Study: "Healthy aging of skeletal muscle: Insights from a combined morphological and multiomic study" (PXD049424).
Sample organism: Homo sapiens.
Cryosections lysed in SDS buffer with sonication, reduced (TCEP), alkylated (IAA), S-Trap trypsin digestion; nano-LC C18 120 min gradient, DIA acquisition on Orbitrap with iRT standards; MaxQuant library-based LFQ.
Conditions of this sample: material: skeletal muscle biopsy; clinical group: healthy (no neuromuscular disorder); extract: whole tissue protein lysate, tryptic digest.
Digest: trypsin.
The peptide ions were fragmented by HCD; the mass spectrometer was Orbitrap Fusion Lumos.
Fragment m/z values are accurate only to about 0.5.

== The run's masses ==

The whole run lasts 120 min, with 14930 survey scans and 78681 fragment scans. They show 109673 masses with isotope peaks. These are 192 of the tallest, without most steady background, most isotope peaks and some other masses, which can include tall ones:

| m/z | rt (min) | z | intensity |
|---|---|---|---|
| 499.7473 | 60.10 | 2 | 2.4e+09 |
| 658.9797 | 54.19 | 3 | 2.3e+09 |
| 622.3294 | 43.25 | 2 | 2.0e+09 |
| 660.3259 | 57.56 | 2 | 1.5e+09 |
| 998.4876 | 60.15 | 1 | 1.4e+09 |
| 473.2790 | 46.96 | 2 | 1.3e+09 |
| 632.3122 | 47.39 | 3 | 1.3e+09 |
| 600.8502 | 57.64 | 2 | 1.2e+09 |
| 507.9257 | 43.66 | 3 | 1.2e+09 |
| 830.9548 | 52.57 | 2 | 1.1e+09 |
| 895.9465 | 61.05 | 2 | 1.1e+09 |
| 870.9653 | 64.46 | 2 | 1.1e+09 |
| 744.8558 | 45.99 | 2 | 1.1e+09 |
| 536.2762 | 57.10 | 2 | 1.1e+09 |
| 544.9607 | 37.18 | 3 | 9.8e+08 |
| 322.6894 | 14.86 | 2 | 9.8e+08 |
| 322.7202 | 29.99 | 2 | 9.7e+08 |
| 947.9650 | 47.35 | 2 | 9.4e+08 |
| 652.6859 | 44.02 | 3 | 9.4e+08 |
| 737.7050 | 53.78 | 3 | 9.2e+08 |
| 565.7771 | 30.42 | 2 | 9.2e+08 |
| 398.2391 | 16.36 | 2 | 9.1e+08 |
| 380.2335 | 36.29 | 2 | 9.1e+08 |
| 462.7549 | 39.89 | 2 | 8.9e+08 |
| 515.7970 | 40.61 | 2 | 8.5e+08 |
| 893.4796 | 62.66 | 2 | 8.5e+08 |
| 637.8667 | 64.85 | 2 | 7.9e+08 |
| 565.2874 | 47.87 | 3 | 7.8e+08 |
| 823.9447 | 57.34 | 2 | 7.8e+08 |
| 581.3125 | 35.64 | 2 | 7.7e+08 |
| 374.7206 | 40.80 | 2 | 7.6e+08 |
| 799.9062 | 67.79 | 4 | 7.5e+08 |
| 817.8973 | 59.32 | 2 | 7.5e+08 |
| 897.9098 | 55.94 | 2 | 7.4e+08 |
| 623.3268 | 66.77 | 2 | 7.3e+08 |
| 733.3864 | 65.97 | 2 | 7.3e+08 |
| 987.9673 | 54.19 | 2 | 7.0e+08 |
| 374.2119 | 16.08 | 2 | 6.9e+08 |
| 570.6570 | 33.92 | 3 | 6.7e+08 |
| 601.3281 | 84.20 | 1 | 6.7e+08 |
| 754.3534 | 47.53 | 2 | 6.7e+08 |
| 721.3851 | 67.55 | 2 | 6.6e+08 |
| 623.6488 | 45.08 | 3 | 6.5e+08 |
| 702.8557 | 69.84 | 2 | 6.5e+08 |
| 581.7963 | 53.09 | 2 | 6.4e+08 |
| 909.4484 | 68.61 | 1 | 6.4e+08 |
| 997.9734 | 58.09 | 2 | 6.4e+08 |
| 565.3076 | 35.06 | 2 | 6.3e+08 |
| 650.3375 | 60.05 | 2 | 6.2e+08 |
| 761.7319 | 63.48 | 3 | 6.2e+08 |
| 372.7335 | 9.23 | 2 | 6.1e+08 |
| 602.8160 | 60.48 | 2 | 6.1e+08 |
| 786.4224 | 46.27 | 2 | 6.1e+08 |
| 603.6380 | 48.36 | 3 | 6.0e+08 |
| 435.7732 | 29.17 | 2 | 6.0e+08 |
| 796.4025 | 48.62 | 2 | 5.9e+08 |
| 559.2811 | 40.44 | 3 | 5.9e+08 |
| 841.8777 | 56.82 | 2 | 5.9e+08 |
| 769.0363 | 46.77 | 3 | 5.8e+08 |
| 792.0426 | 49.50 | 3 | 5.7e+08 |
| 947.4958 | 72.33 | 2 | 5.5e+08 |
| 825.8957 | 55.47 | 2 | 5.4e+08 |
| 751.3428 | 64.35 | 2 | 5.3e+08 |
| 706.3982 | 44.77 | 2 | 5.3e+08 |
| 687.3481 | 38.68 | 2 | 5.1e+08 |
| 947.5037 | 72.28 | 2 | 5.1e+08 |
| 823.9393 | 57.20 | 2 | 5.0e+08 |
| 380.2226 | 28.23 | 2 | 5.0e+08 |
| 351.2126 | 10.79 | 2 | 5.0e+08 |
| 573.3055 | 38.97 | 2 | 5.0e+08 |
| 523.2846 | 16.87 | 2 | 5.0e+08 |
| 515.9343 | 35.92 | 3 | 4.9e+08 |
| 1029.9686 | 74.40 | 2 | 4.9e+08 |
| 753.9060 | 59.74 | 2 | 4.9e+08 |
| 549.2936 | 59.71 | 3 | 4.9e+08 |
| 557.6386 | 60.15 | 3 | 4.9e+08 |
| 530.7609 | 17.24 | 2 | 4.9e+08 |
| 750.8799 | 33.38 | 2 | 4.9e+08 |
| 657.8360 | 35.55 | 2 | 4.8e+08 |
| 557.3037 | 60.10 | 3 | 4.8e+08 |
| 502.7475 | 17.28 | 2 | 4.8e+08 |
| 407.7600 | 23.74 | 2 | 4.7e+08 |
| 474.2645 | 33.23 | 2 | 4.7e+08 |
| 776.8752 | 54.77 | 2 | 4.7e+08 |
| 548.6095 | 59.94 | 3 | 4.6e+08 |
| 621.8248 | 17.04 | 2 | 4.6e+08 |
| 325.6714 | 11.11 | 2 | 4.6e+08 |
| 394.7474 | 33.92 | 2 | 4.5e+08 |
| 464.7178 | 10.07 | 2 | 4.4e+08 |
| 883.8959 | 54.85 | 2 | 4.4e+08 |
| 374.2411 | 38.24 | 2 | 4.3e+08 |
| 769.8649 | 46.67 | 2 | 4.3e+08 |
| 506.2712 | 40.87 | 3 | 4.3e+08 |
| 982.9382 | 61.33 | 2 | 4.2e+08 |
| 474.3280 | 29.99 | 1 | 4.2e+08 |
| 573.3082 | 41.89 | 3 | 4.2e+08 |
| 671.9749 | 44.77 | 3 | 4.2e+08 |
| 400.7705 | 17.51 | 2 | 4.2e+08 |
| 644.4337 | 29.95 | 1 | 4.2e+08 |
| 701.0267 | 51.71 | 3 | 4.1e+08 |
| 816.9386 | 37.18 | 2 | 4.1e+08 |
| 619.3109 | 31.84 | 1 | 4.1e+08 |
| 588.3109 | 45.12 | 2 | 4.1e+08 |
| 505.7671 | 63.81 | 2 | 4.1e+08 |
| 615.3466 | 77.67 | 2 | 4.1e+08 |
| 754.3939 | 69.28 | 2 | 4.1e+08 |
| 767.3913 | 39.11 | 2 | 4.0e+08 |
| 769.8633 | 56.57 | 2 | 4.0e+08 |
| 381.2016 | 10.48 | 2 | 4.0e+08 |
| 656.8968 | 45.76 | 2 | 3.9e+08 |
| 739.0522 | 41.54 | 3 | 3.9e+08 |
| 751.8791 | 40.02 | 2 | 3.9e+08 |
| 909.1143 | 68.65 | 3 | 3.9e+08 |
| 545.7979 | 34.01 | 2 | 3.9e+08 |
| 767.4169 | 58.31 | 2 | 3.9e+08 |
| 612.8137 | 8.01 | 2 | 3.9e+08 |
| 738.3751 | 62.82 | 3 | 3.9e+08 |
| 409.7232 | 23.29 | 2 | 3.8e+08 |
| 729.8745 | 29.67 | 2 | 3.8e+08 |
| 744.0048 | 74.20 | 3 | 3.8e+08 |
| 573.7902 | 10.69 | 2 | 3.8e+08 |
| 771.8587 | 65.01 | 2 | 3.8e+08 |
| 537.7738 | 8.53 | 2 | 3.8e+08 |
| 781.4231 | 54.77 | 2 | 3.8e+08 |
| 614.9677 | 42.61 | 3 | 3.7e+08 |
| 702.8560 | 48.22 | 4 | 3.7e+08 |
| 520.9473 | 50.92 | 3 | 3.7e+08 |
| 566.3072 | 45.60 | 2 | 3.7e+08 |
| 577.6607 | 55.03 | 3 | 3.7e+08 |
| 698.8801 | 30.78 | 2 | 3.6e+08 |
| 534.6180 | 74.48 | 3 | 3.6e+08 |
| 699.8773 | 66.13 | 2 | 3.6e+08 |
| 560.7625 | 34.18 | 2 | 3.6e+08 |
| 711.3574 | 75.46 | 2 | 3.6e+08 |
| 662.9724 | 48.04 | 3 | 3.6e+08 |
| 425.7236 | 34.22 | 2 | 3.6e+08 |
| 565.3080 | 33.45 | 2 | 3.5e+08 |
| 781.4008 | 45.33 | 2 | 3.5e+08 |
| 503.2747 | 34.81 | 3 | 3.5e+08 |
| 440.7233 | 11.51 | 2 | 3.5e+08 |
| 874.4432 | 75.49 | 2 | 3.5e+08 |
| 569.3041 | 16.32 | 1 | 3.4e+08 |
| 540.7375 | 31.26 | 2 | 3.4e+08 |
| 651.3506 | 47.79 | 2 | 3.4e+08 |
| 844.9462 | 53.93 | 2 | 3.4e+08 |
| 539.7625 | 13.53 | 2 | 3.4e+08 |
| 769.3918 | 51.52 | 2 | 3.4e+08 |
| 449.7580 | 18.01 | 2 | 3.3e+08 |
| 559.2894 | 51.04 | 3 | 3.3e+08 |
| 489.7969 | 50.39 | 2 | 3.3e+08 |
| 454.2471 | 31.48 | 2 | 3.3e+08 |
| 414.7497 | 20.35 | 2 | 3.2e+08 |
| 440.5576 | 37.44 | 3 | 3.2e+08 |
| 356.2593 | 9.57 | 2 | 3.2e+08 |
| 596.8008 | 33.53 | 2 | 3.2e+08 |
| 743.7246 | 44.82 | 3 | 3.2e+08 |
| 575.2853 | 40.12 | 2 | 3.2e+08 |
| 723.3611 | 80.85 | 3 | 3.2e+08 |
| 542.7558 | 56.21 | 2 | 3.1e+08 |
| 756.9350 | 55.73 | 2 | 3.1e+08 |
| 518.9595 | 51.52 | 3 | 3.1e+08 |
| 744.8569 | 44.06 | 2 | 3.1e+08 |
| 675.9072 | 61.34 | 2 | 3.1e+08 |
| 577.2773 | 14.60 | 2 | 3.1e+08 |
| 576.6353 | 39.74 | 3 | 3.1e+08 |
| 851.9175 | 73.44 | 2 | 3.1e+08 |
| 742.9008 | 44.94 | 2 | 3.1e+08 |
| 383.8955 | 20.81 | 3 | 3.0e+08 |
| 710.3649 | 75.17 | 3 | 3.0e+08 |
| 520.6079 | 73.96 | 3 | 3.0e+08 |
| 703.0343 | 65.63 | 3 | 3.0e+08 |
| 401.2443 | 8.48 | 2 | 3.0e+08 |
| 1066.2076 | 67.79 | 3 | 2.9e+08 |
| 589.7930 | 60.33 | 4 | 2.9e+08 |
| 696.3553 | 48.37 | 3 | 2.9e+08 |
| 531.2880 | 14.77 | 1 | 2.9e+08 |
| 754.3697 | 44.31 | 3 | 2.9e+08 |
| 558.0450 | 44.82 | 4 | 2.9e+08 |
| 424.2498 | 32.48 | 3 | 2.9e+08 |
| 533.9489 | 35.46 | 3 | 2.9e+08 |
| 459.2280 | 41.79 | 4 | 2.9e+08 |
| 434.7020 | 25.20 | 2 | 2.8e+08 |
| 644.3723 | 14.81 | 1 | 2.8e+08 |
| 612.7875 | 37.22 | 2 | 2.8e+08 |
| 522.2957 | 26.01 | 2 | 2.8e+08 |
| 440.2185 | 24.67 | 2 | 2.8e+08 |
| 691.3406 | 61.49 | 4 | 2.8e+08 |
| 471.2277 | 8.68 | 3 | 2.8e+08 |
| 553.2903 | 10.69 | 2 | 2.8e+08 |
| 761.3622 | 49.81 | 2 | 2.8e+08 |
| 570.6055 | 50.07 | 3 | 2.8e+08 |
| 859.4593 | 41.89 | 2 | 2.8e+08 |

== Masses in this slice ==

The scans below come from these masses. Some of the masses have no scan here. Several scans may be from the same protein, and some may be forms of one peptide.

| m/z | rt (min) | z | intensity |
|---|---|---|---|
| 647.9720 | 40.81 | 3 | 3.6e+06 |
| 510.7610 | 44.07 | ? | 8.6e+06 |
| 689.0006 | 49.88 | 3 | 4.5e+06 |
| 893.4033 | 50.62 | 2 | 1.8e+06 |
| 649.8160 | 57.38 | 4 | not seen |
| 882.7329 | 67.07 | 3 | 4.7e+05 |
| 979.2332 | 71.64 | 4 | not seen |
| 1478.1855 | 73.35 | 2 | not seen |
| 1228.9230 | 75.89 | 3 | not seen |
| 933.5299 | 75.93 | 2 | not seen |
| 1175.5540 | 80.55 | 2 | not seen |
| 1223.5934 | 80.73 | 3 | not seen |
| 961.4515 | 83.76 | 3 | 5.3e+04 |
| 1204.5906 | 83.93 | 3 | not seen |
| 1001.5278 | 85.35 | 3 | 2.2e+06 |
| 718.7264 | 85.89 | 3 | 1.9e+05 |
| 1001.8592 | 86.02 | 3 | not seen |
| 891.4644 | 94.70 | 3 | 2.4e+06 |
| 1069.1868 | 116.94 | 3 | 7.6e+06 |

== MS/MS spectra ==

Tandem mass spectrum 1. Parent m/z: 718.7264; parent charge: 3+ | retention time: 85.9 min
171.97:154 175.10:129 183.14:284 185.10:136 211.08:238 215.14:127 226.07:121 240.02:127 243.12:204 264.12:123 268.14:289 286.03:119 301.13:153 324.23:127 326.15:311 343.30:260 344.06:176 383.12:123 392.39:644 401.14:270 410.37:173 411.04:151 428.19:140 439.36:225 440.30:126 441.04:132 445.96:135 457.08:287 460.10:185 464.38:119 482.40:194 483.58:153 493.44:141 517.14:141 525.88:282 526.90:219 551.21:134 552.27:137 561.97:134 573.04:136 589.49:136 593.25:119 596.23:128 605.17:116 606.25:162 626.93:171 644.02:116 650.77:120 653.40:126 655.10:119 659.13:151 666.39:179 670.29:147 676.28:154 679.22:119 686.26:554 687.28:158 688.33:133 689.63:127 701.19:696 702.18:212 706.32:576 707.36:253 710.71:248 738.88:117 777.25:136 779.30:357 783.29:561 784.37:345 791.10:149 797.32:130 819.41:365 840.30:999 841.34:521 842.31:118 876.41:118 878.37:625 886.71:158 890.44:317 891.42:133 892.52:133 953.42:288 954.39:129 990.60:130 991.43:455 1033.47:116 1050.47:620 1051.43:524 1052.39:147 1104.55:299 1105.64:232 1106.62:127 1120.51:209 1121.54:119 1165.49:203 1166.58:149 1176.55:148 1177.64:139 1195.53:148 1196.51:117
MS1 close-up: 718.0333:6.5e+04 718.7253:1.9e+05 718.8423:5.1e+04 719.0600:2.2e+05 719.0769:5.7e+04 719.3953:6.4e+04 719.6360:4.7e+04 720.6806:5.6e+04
Labelled peaks:
175.10  y1
401.14  y3
686.26  y6
783.29  y7
392.39  y7(2+)
840.30  y8
953.42  y9
1050.47  y10
525.88  y10(2+)
1165.49  y11
326.15  b3
593.25  b6
706.32  b7
819.41  b8
890.44  b9
1104.55  b11
990.60  b20(2+)
286.03  y2-H2O
383.12  y3-H2O
687.28  y6 iso1
707.36  b7 iso1
784.37  y7 iso1
841.34  y8 iso1
891.42  b9 iso1
954.39  y9 iso1
1051.43  y10 iso1
1105.64  b11 iso1
1166.58  y11 iso1
Matches:
1) PVEIGPILAVDPLGPPTSPER - fairly confident

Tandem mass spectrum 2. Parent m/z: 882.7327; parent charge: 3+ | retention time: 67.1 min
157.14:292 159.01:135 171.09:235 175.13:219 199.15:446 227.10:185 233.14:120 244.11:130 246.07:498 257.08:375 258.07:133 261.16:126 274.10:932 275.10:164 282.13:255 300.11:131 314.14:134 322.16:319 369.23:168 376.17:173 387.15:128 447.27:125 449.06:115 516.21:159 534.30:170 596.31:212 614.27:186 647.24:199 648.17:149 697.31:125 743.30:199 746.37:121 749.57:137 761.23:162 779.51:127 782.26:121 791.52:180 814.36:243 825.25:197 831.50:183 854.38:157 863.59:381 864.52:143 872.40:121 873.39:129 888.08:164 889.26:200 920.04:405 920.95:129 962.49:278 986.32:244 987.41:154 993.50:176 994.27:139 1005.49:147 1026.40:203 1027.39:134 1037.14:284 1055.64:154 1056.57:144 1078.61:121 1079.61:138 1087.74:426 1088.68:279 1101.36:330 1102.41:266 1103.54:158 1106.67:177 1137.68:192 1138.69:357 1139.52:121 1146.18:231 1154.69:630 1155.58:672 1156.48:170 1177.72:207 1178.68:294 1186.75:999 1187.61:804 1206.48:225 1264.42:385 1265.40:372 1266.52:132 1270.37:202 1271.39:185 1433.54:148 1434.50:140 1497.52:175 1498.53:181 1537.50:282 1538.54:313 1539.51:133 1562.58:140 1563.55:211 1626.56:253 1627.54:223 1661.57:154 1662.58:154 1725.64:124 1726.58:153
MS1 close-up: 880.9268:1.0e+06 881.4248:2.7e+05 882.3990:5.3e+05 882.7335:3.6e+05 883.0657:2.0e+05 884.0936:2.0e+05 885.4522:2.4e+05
Labelled peaks:
175.13  y1
322.16  y2
614.27  y4
761.23  y5
889.26  y6
1026.40  y7
1155.58  y8
1270.37  y9
1498.53  y11
814.36  y12(2+)
1726.58  y13
863.59  y13(2+)
1087.74  y17(2+)
1138.69  y18(2+)
1186.75  y19(2+)
274.10  b2
746.37  b13(2+)
157.14  y1-H2O
596.31  y4-H2O
743.30  y5-H2O
872.40  y6-NH3
246.07  a2
1027.39  y7 iso1
1156.48  y8 iso1
1271.39  y9 iso1
Matches:
1) LC[Carbamidomethyl]PTTSFLVEN[Deamidated]LDEHQM[Oxidation]YEFR - tentative
2) LC[Carbamidomethyl]PTTSFLVENLDEHQ[Deamidated]M[Oxidation]YEFR - doubtful
The doubt is over which residue is modified.

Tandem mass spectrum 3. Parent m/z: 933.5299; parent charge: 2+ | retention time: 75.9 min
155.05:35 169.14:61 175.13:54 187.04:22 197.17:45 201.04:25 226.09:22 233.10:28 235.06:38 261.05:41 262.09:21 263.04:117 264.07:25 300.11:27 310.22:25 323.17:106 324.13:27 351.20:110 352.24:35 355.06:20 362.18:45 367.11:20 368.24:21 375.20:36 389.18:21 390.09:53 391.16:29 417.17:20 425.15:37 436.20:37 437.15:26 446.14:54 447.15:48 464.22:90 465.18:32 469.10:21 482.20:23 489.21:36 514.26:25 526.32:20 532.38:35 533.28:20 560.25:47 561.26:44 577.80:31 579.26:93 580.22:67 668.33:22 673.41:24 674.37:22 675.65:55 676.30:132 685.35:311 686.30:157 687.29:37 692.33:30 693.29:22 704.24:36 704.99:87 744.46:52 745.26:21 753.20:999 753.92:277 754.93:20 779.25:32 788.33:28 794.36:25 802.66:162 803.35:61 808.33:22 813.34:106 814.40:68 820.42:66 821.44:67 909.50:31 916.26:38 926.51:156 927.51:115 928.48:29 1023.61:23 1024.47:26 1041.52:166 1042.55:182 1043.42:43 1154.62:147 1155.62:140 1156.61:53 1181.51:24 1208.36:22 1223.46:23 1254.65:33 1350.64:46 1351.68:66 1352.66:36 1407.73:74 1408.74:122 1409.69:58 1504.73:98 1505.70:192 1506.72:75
Labelled peaks:
175.13  y1
390.09  y3
489.21  y4
685.35  y6
813.34  y7
926.51  y8
464.22  y8(2+)
1041.52  y9
1154.62  y10
577.80  y10(2+)
676.30  y12(2+)
1407.73  y13
1504.73  y14
753.20  y14(2+)
802.66  y15(2+)
263.04  b2
362.18  b3
1181.51  b11
668.33  y6-NH3
909.50  y8-NH3
1023.61  y9-H2O
1024.47  y9-NH3
235.06  a2
686.30  y6 iso1
814.40  y7 iso1
927.51  y8 iso1
Matches:
1) FDVPGPVLDLKPVVTNR - confident

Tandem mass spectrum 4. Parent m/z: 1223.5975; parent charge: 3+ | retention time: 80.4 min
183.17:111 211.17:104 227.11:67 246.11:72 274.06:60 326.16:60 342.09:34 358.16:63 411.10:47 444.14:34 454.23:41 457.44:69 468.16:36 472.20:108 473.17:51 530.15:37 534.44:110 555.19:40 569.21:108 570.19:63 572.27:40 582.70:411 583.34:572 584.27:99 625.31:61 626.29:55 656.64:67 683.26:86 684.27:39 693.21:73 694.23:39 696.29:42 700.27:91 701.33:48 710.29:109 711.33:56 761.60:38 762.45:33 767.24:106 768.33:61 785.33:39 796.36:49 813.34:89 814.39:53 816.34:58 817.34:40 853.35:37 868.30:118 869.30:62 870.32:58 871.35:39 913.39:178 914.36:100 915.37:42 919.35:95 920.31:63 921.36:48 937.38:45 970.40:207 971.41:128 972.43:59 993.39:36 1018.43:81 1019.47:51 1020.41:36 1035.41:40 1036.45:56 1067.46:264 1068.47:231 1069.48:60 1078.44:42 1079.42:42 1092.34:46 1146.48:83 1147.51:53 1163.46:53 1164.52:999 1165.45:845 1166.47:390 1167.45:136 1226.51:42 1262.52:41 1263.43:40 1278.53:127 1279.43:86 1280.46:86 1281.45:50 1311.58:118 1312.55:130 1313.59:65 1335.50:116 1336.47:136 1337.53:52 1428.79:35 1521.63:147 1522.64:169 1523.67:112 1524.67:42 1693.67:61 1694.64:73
Labelled peaks:
472.20  y4
816.34  y7
913.39  y8
970.40  y9
1067.46  y10
534.44  y10(2+)
1164.52  y11
582.70  y11(2+)
1311.58  y12
1521.63  y14
1428.79  y28(2+)
274.06  b3
572.27  b6
700.27  b8
813.34  b9
358.16  y3-NH3
454.23  y4-H2O
555.19  b6-NH3
625.31  b7-H2O
683.26  b8-NH3
796.36  b9-NH3
853.35  b10-NH3
1262.52  b14-H2O
785.33  a9
1146.48  y22(2+) or y11-H2O
684.27  b8-NH3 iso1
814.39  b9 iso1
914.36  y8 iso1
971.41  y9 iso1
1165.45  y11 iso1
1263.43  b14-H2O iso1
1522.64  y14 iso1
Matches:
1) AMAINAAGIGPPSEPSDPEVAGDPIFPPGPPSC[Carbamidomethyl]PEVK - fairly confident

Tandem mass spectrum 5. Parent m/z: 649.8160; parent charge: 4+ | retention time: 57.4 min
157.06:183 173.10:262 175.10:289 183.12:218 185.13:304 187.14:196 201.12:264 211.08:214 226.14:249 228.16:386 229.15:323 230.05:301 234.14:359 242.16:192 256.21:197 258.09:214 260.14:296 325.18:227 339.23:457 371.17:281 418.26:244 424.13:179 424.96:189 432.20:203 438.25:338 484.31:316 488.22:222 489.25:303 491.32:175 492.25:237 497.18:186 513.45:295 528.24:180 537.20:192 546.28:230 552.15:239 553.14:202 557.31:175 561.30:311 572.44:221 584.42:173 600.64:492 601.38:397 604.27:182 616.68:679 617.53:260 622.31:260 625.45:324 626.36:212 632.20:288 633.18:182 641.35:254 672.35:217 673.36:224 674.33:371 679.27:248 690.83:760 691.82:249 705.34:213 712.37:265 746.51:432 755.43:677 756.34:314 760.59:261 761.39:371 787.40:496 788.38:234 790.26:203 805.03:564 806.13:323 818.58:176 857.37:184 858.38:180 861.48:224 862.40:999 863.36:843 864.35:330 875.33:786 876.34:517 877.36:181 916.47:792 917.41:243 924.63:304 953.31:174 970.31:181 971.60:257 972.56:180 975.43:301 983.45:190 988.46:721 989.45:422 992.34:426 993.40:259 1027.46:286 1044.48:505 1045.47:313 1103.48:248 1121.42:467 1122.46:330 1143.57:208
Labelled peaks:
175.10  y1
489.25  y3
604.27  y4
705.34  y5
863.36  y7
432.20  y7(2+)
992.34  y8
1121.42  y9
561.30  y9(2+)
755.43  y12(2+)
805.03  y13(2+)
861.48  y14(2+)
971.60  y16(2+)
173.10  b2
712.37  b8
875.33  b9
438.25  b9(2+)
988.46  b10
674.33  b13(2+)
157.06  y1-H2O
1103.48  y9-H2O
857.37  b9-H2O
690.83  y11(2+) or y17(3+)
864.35  y7 iso1
876.34  b9 iso1
989.45  b10 iso1
993.40  y8 iso1
1122.46  y9 iso1
Matches:
1) DGGSPIKGYIVEMQEEGTTDWKR - confident

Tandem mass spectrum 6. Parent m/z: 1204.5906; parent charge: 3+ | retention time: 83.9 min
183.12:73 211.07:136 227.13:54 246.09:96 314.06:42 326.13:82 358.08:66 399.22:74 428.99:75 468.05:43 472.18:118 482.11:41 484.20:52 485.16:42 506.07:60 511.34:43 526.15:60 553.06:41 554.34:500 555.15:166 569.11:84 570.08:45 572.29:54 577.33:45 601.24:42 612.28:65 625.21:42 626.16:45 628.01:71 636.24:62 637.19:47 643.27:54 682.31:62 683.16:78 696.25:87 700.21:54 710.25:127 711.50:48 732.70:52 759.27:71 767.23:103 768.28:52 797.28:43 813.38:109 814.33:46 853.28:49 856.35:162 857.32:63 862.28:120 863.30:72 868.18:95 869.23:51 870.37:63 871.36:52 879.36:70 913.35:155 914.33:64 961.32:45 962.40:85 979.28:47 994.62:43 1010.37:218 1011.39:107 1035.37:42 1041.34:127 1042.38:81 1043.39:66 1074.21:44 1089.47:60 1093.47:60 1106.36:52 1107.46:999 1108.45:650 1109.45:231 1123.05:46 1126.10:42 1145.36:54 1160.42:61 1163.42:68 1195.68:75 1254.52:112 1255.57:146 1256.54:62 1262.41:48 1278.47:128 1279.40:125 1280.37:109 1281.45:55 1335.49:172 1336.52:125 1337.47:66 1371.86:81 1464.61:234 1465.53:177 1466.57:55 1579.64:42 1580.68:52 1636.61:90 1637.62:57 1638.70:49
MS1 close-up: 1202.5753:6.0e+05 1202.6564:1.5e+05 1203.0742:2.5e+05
Compared with scan 4, the neutral mass is about 57.02 Da lighter. Recurring here: scan 4's b6, b8, b9 and y4. Shifted by that mass: that scan's y7 to 759.27, y8 to 856.35, y9 to 913.35, y10 to 1010.37, y11 to 1107.46.
Labelled peaks:
246.09  y2
472.18  y4
759.27  y7
856.35  y8
913.35  y9
1010.37  y10
1107.46  y11
554.34  y11(2+)
1254.52  y12
1636.61  y16
1371.86  y27(2+)
572.29  b6
643.27  b7
700.21  b8
813.38  b9
870.37  b10
1123.05  b24(2+)
358.08  y3-NH3
1089.47  y11-H2O
625.21  b7-H2O
626.16  b7-NH3
682.31  b8-H2O
1464.61  b16 or y14
814.33  b9 iso1
857.32  y8 iso1
914.33  y9 iso1
1011.39  y10 iso1
1108.45  y11 iso1
1637.62  y16 iso1
Matches:
1) AMAINAAGIGPPSEPSDPEVAGDPIFPPGPPSCPEVK - confident

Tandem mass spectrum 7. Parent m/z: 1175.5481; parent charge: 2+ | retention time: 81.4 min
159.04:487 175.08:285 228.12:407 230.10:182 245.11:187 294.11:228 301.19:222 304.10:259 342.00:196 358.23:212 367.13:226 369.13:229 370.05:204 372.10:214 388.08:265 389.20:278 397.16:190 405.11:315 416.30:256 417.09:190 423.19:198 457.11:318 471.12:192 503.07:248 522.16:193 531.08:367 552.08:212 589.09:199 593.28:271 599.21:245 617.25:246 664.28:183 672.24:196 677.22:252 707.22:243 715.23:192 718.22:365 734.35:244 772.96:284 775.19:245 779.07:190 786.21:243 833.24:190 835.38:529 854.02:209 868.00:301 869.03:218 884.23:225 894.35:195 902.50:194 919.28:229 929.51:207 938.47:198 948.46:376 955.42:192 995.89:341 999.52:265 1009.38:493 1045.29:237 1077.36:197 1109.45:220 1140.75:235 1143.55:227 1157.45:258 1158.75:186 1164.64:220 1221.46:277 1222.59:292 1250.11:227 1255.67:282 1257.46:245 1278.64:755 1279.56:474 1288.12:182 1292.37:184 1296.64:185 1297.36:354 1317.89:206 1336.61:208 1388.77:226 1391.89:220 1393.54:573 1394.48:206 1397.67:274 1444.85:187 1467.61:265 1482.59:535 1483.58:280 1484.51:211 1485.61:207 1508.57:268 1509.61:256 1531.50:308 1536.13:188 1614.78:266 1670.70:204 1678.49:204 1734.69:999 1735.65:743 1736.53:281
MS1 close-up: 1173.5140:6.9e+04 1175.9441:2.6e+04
Labelled peaks:
175.08  y1
304.10  y2
677.22  y5
734.35  y6
835.38  y7
948.46  y8
1164.64  y10
1221.46  y11
1278.64  y12
1393.54  y13
1508.57  y14
1734.69  y16
868.00  y16(2+)
228.12  b2
397.16  b3-NH3
599.21  b5-NH3
159.04  W immonium
1279.56  y12 iso1
1394.48  y13 iso1
1509.61  y14 iso1
1735.65  y16 iso1
Matches:
1) LNWSDPEDDGGSEITGFIIER - confident

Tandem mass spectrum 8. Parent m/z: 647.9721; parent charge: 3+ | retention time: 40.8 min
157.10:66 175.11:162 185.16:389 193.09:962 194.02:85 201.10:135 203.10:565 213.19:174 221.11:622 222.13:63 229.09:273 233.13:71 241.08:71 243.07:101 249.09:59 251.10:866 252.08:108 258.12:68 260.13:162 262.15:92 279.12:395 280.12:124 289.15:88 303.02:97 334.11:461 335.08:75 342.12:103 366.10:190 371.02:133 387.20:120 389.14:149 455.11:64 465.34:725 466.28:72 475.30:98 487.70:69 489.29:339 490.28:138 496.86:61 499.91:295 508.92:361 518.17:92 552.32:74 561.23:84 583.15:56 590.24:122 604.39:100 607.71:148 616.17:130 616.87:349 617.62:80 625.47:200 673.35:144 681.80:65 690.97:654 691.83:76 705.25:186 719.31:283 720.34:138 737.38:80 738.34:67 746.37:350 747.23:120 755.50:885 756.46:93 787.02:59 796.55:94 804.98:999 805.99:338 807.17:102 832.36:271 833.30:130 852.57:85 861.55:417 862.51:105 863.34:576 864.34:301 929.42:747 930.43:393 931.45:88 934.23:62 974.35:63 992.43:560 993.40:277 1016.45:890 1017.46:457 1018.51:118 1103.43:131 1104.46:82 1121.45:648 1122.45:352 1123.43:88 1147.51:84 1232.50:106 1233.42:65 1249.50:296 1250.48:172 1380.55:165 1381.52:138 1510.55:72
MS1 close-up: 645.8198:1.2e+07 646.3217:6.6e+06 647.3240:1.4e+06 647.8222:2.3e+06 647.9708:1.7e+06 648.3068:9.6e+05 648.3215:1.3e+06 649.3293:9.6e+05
Against scan 5, the neutral mass is about 654.34 Da lighter. Shared peaks include that scan's y5, y7, y8, y9, y9(2+), y12(2+), y13(2+) and y14(2+). Shifted by that mass: that scan's b9 to 221.11 (b2 here), b10 to 334.11 (b3 here).
Labelled peaks:
175.11  y1
489.29  y3
604.39  y4
705.25  y5
863.34  y7
992.43  y8
496.86  y8(2+)
1121.45  y9
561.23  y9(2+)
1249.50  y10
625.47  y10(2+)
1380.55  y11
690.97  y11(2+)
755.50  y12(2+)
804.98  y13(2+)
861.55  y14(2+)
221.11  b2
334.11  b3
157.10  y1-H2O
974.35  y8-H2O
487.70  y8-H2O(2+)
1103.43  y9-H2O
552.32  y9-H2O(2+)
1232.50  y10-NH3
681.80  y11-H2O(2+)
193.09  a2
303.02  y2 or y4(2+)
490.28  y3 iso1
864.34  y7 iso1
993.40  y8 iso1
1104.46  y9-H2O iso1
1122.45  y9 iso1
1233.42  y10-NH3 iso1
1250.48  y10 iso1
1381.52  y11 iso1
Matches:
1) GYIVEMQEEGTTDWKR - confident

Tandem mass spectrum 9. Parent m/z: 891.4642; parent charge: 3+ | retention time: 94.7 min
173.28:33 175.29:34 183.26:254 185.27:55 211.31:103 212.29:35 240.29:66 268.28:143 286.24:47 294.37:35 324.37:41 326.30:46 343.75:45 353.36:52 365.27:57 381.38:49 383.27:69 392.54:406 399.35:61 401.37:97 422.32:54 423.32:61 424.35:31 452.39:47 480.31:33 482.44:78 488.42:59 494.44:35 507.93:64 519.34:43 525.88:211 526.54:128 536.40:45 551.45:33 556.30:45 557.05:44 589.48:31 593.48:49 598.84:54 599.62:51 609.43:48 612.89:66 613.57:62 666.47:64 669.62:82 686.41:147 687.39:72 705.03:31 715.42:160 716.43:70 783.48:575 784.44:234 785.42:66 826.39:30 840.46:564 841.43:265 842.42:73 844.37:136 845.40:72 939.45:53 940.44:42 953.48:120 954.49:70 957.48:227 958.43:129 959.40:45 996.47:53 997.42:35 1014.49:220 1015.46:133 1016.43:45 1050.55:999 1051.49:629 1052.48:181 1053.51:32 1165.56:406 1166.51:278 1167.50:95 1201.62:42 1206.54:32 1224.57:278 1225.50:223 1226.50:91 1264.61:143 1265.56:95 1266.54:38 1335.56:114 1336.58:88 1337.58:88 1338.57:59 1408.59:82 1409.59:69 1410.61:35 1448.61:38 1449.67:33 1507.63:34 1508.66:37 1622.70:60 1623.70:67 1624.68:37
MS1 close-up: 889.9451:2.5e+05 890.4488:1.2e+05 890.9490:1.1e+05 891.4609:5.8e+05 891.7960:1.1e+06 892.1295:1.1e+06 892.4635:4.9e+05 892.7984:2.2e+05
Relative to scan 1, the neutral mass is about 518.21 Da heavier. Shared peaks include that scan's y6, y7, y7(2+), y8, y9, y10, y10(2+) and y11. Moved by the same mass: that scan's b3 to 844.37 (b8 here), b7 to 1224.57 (b12 here), b8 to 1337.58 (b13 here), b9 to 1408.59 (b14 here).
Labelled peaks:
401.37  y3
686.41  y6
343.75  y6(2+)
783.48  y7
392.54  y7(2+)
840.46  y8
953.48  y9
1050.55  y10
525.88  y10(2+)
1165.56  y11
1264.61  y12
1335.56  y13
365.27  b3
183.26  b3(2+)
519.34  b5
715.42  b7
844.37  b8
957.48  b9
1014.49  b10
1224.57  b12
1337.58  b13
669.62  b13(2+)
1408.59  b14
705.03  b14(2+)
826.39  b8-H2O
939.45  b9-H2O
996.47  b10-H2O
687.39  y6 iso1
716.43  b7 iso1
784.44  y7 iso1
841.43  y8 iso1
845.40  b8 iso1
954.49  y9 iso1
958.43  b9 iso1
997.42  b10-H2O iso1
1015.46  b10 iso1
1051.49  y10 iso1
1166.51  y11 iso1
1225.50  b12 iso1
1265.56  y12 iso1
1336.58  y13 iso1
1338.57  b13 iso1
1409.59  b14 iso1
Matches:
1) FGC[Carbamidomethyl]GPPVEIGPILAVDPLGPPTSPER - confident

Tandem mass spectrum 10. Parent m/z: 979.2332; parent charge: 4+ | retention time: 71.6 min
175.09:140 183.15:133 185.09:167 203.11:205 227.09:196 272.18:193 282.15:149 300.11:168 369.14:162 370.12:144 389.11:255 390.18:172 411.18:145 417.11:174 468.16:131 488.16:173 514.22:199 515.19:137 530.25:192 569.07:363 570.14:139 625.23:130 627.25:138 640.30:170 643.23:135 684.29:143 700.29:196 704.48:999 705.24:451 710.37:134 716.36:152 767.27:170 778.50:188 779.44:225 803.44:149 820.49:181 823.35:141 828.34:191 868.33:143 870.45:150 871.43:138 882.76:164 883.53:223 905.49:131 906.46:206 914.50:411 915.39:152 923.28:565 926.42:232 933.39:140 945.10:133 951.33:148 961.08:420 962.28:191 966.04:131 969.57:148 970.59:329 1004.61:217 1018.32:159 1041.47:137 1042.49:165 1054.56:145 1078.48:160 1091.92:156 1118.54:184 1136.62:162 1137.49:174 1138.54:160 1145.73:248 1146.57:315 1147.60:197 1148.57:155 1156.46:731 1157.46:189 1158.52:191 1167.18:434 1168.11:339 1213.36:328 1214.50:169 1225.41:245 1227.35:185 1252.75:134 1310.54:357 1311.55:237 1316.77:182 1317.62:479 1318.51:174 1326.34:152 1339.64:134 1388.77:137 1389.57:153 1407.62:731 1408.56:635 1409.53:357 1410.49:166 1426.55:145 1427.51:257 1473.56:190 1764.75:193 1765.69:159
Labelled peaks:
530.25  y9(2+)
1156.46  y10
1213.36  y11
1310.54  y12
1407.62  y13
704.48  y13(2+)
1764.75  y16
1004.61  y19(2+)
1118.54  y21(2+)
1167.18  y22(2+)
1316.77  y25(2+)
1473.56  y28(2+)
203.11  b2
643.23  b7
700.29  b8
870.45  b10
1041.47  y9-H2O
1042.49  y9-NH3
1389.57  y13-H2O
369.14  b4-H2O
625.23  b7-H2O
175.09  a2
1157.46  y10 iso1
1214.50  y11 iso1
1311.55  y12 iso1
1408.56  y13 iso1
1765.69  y16 iso1
Matches:
1) AMAINAAGIGPPSEPSDPEVAGDPIFPPGPPSC[Carbamidomethyl]PEVKDK at M+2 - confident

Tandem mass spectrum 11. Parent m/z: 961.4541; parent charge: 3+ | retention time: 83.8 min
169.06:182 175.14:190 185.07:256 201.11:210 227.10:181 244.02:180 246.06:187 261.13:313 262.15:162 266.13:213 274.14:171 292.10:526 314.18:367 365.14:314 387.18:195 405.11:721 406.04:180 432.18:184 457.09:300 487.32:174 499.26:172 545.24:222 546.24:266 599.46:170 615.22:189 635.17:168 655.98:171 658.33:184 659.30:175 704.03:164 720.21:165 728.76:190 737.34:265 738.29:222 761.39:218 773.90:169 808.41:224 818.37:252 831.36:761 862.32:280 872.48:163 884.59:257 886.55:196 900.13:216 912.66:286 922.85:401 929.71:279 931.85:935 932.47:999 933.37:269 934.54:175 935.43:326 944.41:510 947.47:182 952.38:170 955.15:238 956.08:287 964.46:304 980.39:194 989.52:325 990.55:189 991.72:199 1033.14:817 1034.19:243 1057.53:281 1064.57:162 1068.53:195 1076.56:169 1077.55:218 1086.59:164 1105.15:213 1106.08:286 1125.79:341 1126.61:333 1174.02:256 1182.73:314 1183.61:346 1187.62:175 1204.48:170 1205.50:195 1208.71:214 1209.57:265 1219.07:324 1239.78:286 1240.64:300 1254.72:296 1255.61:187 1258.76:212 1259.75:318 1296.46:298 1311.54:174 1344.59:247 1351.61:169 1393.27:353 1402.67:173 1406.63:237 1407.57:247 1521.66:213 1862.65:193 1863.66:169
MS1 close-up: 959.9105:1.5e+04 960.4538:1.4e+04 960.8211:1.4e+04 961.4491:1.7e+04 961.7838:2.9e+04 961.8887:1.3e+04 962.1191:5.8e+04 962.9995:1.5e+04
Labelled peaks:
432.18  y3
545.24  y4
658.33  y5
862.32  y7
1076.56  y9
1205.50  y10
1406.63  y13
704.03  y13(2+)
1521.66  y14
761.39  y14(2+)
931.85  y17(2+)
989.52  y18(2+)
1033.14  y19(2+)
1125.79  y20(2+)
1182.73  y21(2+)
1239.78  y22(2+)
1296.46  y23(2+)
292.10  b2
405.11  b3
818.37  b6
1187.62  y10-H2O
274.14  b2-H2O
387.18  b3-H2O
615.22  b5-NH3
1344.59  b11-NH3
406.04  b3 iso1
1407.57  y13 iso1
Matches:
1) MC[Carbamidomethyl]LLNWSDPEDDGGSEITGFIIERK - confident

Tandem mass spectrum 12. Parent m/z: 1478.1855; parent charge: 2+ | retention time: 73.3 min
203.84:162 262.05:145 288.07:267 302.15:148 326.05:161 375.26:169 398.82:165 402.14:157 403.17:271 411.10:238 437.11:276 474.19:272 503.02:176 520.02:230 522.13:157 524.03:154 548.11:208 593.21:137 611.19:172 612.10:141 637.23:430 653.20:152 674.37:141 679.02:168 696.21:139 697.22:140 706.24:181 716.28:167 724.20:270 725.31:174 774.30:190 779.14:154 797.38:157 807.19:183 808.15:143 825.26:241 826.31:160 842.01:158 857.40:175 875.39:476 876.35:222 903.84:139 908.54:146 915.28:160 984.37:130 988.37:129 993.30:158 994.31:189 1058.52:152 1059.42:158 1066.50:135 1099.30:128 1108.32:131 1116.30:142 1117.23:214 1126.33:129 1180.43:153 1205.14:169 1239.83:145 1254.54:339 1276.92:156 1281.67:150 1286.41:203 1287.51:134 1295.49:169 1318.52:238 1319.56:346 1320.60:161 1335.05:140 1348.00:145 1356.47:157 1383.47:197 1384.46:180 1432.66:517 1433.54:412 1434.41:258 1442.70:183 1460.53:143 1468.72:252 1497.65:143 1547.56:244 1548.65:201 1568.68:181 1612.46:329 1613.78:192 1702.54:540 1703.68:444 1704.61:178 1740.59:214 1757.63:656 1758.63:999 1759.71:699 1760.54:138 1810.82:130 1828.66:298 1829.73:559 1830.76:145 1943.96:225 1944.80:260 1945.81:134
Labelled peaks:
262.05  y2
375.26  y3
474.19  y4
637.23  y5
774.30  y6
875.39  y7
988.37  y8
1318.52  y12
1433.54  y13
1548.65  y14
1758.63  y16
1829.73  y17
1944.80  y18
1254.54  y22(2+)
1442.70  y25(2+)
288.07  b3
611.19  b5
724.20  b6
825.26  b7
1126.33  b9
706.24  b6-H2O
807.19  b7-H2O
993.30  b8-H2O
1108.32  b9-H2O
696.21  a6
826.31  b7 iso1
876.35  y7 iso1
1434.41  y13 iso1
1759.71  y16 iso1
1830.76  y17 iso1
1945.81  y18 iso1
Matches:
1) AESC[Carbamidomethyl]YLTWDAPLDN[Deamidated]GGSEITHYVIDK - tentative
2) AESC[Carbamidomethyl]YLTWDAPLDNGGSEITHYVIDK at M+1 - tentative
The extra dalton could be deamidation or an isotope peak.

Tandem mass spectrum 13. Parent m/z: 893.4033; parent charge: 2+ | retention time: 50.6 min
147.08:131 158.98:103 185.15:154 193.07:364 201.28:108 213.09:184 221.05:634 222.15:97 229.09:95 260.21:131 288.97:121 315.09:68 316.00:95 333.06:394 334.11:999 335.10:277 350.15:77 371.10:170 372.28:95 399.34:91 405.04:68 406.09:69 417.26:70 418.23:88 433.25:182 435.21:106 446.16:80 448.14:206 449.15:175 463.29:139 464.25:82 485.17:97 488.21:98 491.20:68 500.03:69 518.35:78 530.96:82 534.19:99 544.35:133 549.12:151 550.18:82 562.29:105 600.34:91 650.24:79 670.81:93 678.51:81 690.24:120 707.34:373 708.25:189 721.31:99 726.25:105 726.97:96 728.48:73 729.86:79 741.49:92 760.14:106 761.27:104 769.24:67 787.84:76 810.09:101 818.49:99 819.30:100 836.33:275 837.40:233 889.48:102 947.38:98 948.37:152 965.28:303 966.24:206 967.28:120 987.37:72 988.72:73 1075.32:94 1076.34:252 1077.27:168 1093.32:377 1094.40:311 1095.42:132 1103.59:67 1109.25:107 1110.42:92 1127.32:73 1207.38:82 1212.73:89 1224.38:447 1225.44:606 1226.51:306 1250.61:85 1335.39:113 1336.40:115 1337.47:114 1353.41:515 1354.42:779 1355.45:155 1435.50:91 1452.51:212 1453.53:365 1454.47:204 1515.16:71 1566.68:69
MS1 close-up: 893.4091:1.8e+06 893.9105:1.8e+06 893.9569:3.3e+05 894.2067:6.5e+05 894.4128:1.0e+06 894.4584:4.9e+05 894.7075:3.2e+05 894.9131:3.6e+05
Compared with scan 8, this peptide measures about 156.10 Da lighter. Recurring here: scan 8's b2 and b3. Shifted by that mass: scan 8's y3 to 333.06 (y2 here), y4 to 448.14 (y3 here), y5 to 549.12 (y4 here), y7 to 707.34 (y6 here), y8 to 836.33 (y7 here).
Labelled peaks:
147.08  y1
333.06  y2
448.14  y3
549.12  y4
650.24  y5
707.34  y6
836.33  y7
965.28  y8
1093.32  y9
1224.38  y10
1353.41  y11
1452.51  y12
726.97  y12(2+)
221.05  b2
334.11  b3
433.25  b4
562.29  b5
1453.53  b13
315.09  y2-H2O
690.24  y6-NH3
819.30  y7-NH3
947.38  y8-H2O
948.37  y8-NH3
1075.32  y9-H2O
1076.34  y9-NH3
1207.38  y10-NH3
1335.39  y11-H2O
1336.40  y11-NH3
193.07  a2
405.04  a4
534.19  a5
316.00  b3-H2O or y2-NH3
1435.50  b13-H2O or y12-NH3
158.98  W immonium
708.25  y6 iso1
966.24  y8 iso1
1077.27  y9-NH3 iso1
1094.40  y9 iso1
1337.47  y11-NH3 iso1
1454.47  b13 iso1
Matches:
1) GYIVEMQEEGTTDWK - confident

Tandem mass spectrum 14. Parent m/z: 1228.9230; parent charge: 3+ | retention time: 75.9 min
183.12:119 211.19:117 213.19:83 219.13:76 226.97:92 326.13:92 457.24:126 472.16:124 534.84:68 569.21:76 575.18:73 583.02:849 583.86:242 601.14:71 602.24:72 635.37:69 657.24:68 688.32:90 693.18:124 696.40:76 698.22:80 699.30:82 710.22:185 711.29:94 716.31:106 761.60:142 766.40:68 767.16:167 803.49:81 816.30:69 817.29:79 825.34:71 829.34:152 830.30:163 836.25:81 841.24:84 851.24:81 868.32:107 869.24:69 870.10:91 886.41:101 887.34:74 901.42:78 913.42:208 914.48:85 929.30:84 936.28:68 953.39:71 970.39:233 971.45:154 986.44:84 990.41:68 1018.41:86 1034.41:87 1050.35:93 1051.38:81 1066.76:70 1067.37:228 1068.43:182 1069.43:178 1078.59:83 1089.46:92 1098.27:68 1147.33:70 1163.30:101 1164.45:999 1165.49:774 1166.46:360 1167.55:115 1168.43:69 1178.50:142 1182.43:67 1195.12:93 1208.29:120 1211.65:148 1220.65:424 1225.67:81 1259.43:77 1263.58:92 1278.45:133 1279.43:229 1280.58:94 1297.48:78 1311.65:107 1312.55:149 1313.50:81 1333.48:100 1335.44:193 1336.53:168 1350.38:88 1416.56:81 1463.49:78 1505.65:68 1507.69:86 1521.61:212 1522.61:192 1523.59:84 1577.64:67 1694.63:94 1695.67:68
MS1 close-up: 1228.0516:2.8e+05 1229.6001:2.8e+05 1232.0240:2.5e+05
Compared with scan 4, the neutral mass is about 15.98 Da heavier. Recurring here: scan 4's y7, y8, y9, y10, y11, y11(2+), y12 and y14. Shifted by that mass: that scan's b8 to 716.31, b9 to 829.34.
Labelled peaks:
472.16  y4
816.30  y7
913.42  y8
457.24  y8(2+)
970.39  y9
1067.37  y10
1164.45  y11
583.02  y11(2+)
1311.65  y12
1521.61  y14
1195.12  y23(2+)
1259.43  y24(2+)
219.13  b2
716.31  b8
829.34  b9
886.41  b10
953.39  y9-NH3
698.22  b8-H2O
699.30  b8-NH3
868.32  b10-H2O
1278.45  b14-H2O
1577.64  b17-H2O
1178.50  b25-H2O(2+)
914.48  y8 iso1
971.45  y9 iso1
1068.43  y10 iso1
1165.49  y11 iso1
1522.61  y14 iso1
Matches:
1) AM[Oxidation]AINAAGIGPPSEPSDPEVAGDPIFPPGPPSC[Carbamidomethyl]PEVK - fairly confident

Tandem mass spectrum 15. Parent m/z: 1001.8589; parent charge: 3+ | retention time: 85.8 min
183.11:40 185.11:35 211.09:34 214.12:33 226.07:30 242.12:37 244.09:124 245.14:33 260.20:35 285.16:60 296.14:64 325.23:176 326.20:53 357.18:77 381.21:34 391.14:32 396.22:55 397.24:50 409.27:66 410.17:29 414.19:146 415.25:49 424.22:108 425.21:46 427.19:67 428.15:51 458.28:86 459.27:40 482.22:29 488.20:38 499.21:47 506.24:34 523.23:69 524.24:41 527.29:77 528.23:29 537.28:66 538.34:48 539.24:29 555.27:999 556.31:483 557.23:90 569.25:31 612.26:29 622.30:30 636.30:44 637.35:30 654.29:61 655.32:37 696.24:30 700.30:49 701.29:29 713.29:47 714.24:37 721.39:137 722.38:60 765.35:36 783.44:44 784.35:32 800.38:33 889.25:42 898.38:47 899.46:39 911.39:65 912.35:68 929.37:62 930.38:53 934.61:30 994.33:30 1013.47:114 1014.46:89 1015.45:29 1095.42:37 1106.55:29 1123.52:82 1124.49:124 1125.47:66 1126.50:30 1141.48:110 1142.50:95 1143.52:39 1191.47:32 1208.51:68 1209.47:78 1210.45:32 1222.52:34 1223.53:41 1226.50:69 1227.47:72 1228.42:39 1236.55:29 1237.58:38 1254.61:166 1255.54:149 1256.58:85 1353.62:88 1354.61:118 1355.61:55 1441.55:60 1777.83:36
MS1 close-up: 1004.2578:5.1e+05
Labelled peaks:
260.20  y2
458.28  y4
555.27  y5
654.29  y6
783.44  y7
898.38  y8
1013.47  y9
1141.48  y10
1254.61  y11
1353.62  y12
285.16  b3
414.19  b4
527.29  b5
713.29  b7
800.38  b8
929.37  b9
1226.50  b12
242.12  y2-H2O
537.28  y5-H2O
1123.52  y10-H2O
1124.49  y10-NH3
1237.58  y11-NH3
396.22  b4-H2O
696.24  b7-NH3
911.39  b9-H2O
912.35  b9-NH3
1095.42  b11-H2O
1208.51  b12-H2O
415.25  b4 iso1
528.23  b5 iso1
556.31  y5 iso1
1014.46  y9 iso1
1125.47  y10-NH3 iso1
1142.50  y10 iso1
1255.54  y11 iso1
Matches:
1) AVNEIGESEPSLPLNVVIQDDEVPPTIK at M+1 - leaning
2) AVNEIGESEPSLPLN[Deamidated]VVIQDDEVPPTIK - doubtful
The extra dalton could be deamidation or an isotope peak.

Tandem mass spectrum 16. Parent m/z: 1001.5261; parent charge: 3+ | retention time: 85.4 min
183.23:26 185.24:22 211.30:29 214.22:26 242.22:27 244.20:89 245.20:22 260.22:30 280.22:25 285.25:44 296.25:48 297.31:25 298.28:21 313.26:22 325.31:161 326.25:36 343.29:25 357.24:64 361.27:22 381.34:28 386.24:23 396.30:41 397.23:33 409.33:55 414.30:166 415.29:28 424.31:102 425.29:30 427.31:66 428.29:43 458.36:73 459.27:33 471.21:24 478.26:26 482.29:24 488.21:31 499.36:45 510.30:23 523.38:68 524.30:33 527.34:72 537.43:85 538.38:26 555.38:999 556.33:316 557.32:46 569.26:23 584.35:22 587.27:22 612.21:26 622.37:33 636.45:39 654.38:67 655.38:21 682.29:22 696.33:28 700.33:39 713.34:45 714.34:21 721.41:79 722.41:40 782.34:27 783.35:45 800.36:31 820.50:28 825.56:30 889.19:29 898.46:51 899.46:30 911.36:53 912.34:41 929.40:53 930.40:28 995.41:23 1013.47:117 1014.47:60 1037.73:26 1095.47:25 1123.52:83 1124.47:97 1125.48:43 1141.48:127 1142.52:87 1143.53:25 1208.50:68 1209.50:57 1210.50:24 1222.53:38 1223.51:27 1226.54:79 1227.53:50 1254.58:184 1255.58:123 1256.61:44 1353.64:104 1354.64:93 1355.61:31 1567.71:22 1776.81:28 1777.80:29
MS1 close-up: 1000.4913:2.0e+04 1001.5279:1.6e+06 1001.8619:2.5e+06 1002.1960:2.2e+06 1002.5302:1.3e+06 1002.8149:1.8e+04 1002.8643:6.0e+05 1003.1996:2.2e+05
Labelled peaks:
260.22  y2
361.27  y3
458.36  y4
555.38  y5
654.38  y6
898.46  y8
1013.47  y9
1141.48  y10
1254.58  y11
1353.64  y12
1776.81  y16
889.19  y16(2+)
1037.73  y19(2+)
285.25  b3
414.30  b4
527.34  b5
584.35  b6
713.34  b7
800.36  b8
929.40  b9
1226.54  b12
825.56  b16(2+)
343.29  y3-H2O
537.43  y5-H2O
636.45  y6-H2O
1123.52  y10-H2O
1124.47  y10-NH3
696.33  b7-NH3
782.34  b8-H2O
911.36  b9-H2O
1095.47  b11-H2O
1208.50  b12-H2O
415.29  b4 iso1
556.33  y5 iso1
655.38  y6 iso1
714.34  b7 iso1
899.46  y8 iso1
930.40  b9 iso1
1014.47  y9 iso1
1125.48  y10-NH3 iso1
1142.52  y10 iso1
1227.53  b12 iso1
1255.58  y11 iso1
1354.64  y12 iso1
1777.80  y16 iso1
Matches:
1) AVNEIGESEPSLPLNVVIQDDEVPPTIK - confident

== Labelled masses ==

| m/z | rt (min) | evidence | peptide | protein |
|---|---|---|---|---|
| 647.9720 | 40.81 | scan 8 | GYIVEMQEEGTTDWKR | TTN |
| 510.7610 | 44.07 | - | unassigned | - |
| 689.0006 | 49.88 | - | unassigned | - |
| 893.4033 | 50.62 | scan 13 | GYIVEMQEEGTTDWK | TTN |
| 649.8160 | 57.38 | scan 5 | DGGSPIKGYIVEMQEEGTTDWKR | TTN |
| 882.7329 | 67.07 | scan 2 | LC[Carbamidomethyl]PTTSFLVEN[Deamidated]LDEHQM[Oxidation]YEFR (only a guess) | TTN, if the peptide is right |
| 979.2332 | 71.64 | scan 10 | AMAINAAGIGPPSEPSDPEVAGDPIFPPGPPSC[Carbamidomethyl]PEVKDK at M+2 | TTN |
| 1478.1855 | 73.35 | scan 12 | AESC[Carbamidomethyl]YLTWDAPLDN[Deamidated]GGSEITHYVIDK (uncertain) | TTN |
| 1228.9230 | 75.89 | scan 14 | AM[Oxidation]AINAAGIGPPSEPSDPEVAGDPIFPPGPPSC[Carbamidomethyl]PEVK | TTN |
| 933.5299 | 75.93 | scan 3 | FDVPGPVLDLKPVVTNR | TTN |
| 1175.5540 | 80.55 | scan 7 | LNWSDPEDDGGSEITGFIIER | TTN |
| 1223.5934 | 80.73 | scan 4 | AMAINAAGIGPPSEPSDPEVAGDPIFPPGPPSC[Carbamidomethyl]PEVK | TTN |
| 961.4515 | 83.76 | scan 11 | MC[Carbamidomethyl]LLNWSDPEDDGGSEITGFIIERK | TTN |
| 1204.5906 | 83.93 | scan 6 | AMAINAAGIGPPSEPSDPEVAGDPIFPPGPPSCPEVK | TTN |
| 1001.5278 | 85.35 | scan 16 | AVNEIGESEPSLPLNVVIQDDEVPPTIK | TTN |
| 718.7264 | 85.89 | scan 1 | PVEIGPILAVDPLGPPTSPER | TTN |
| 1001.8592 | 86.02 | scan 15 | AVNEIGESEPSLPLNVVIQDDEVPPTIK at M+1 (uncertain) | TTN |
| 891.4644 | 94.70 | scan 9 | FGC[Carbamidomethyl]GPPVEIGPILAVDPLGPPTSPER | TTN |
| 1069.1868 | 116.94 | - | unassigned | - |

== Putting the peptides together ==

- Scans 1, 3, 4, 5, 6, 7, 8, 9, 10, 11, 12, 13, 14, 15 and 16: 12 peptides of Titin (TTN, Q8WZ42). These scans cover residues 16121-16137, 16139-16163, 16202-16227, 16298-16325, 16438-16463, 16605-16643 and 16658-16680 of its 34350 residues. Scan 2 may belong here too.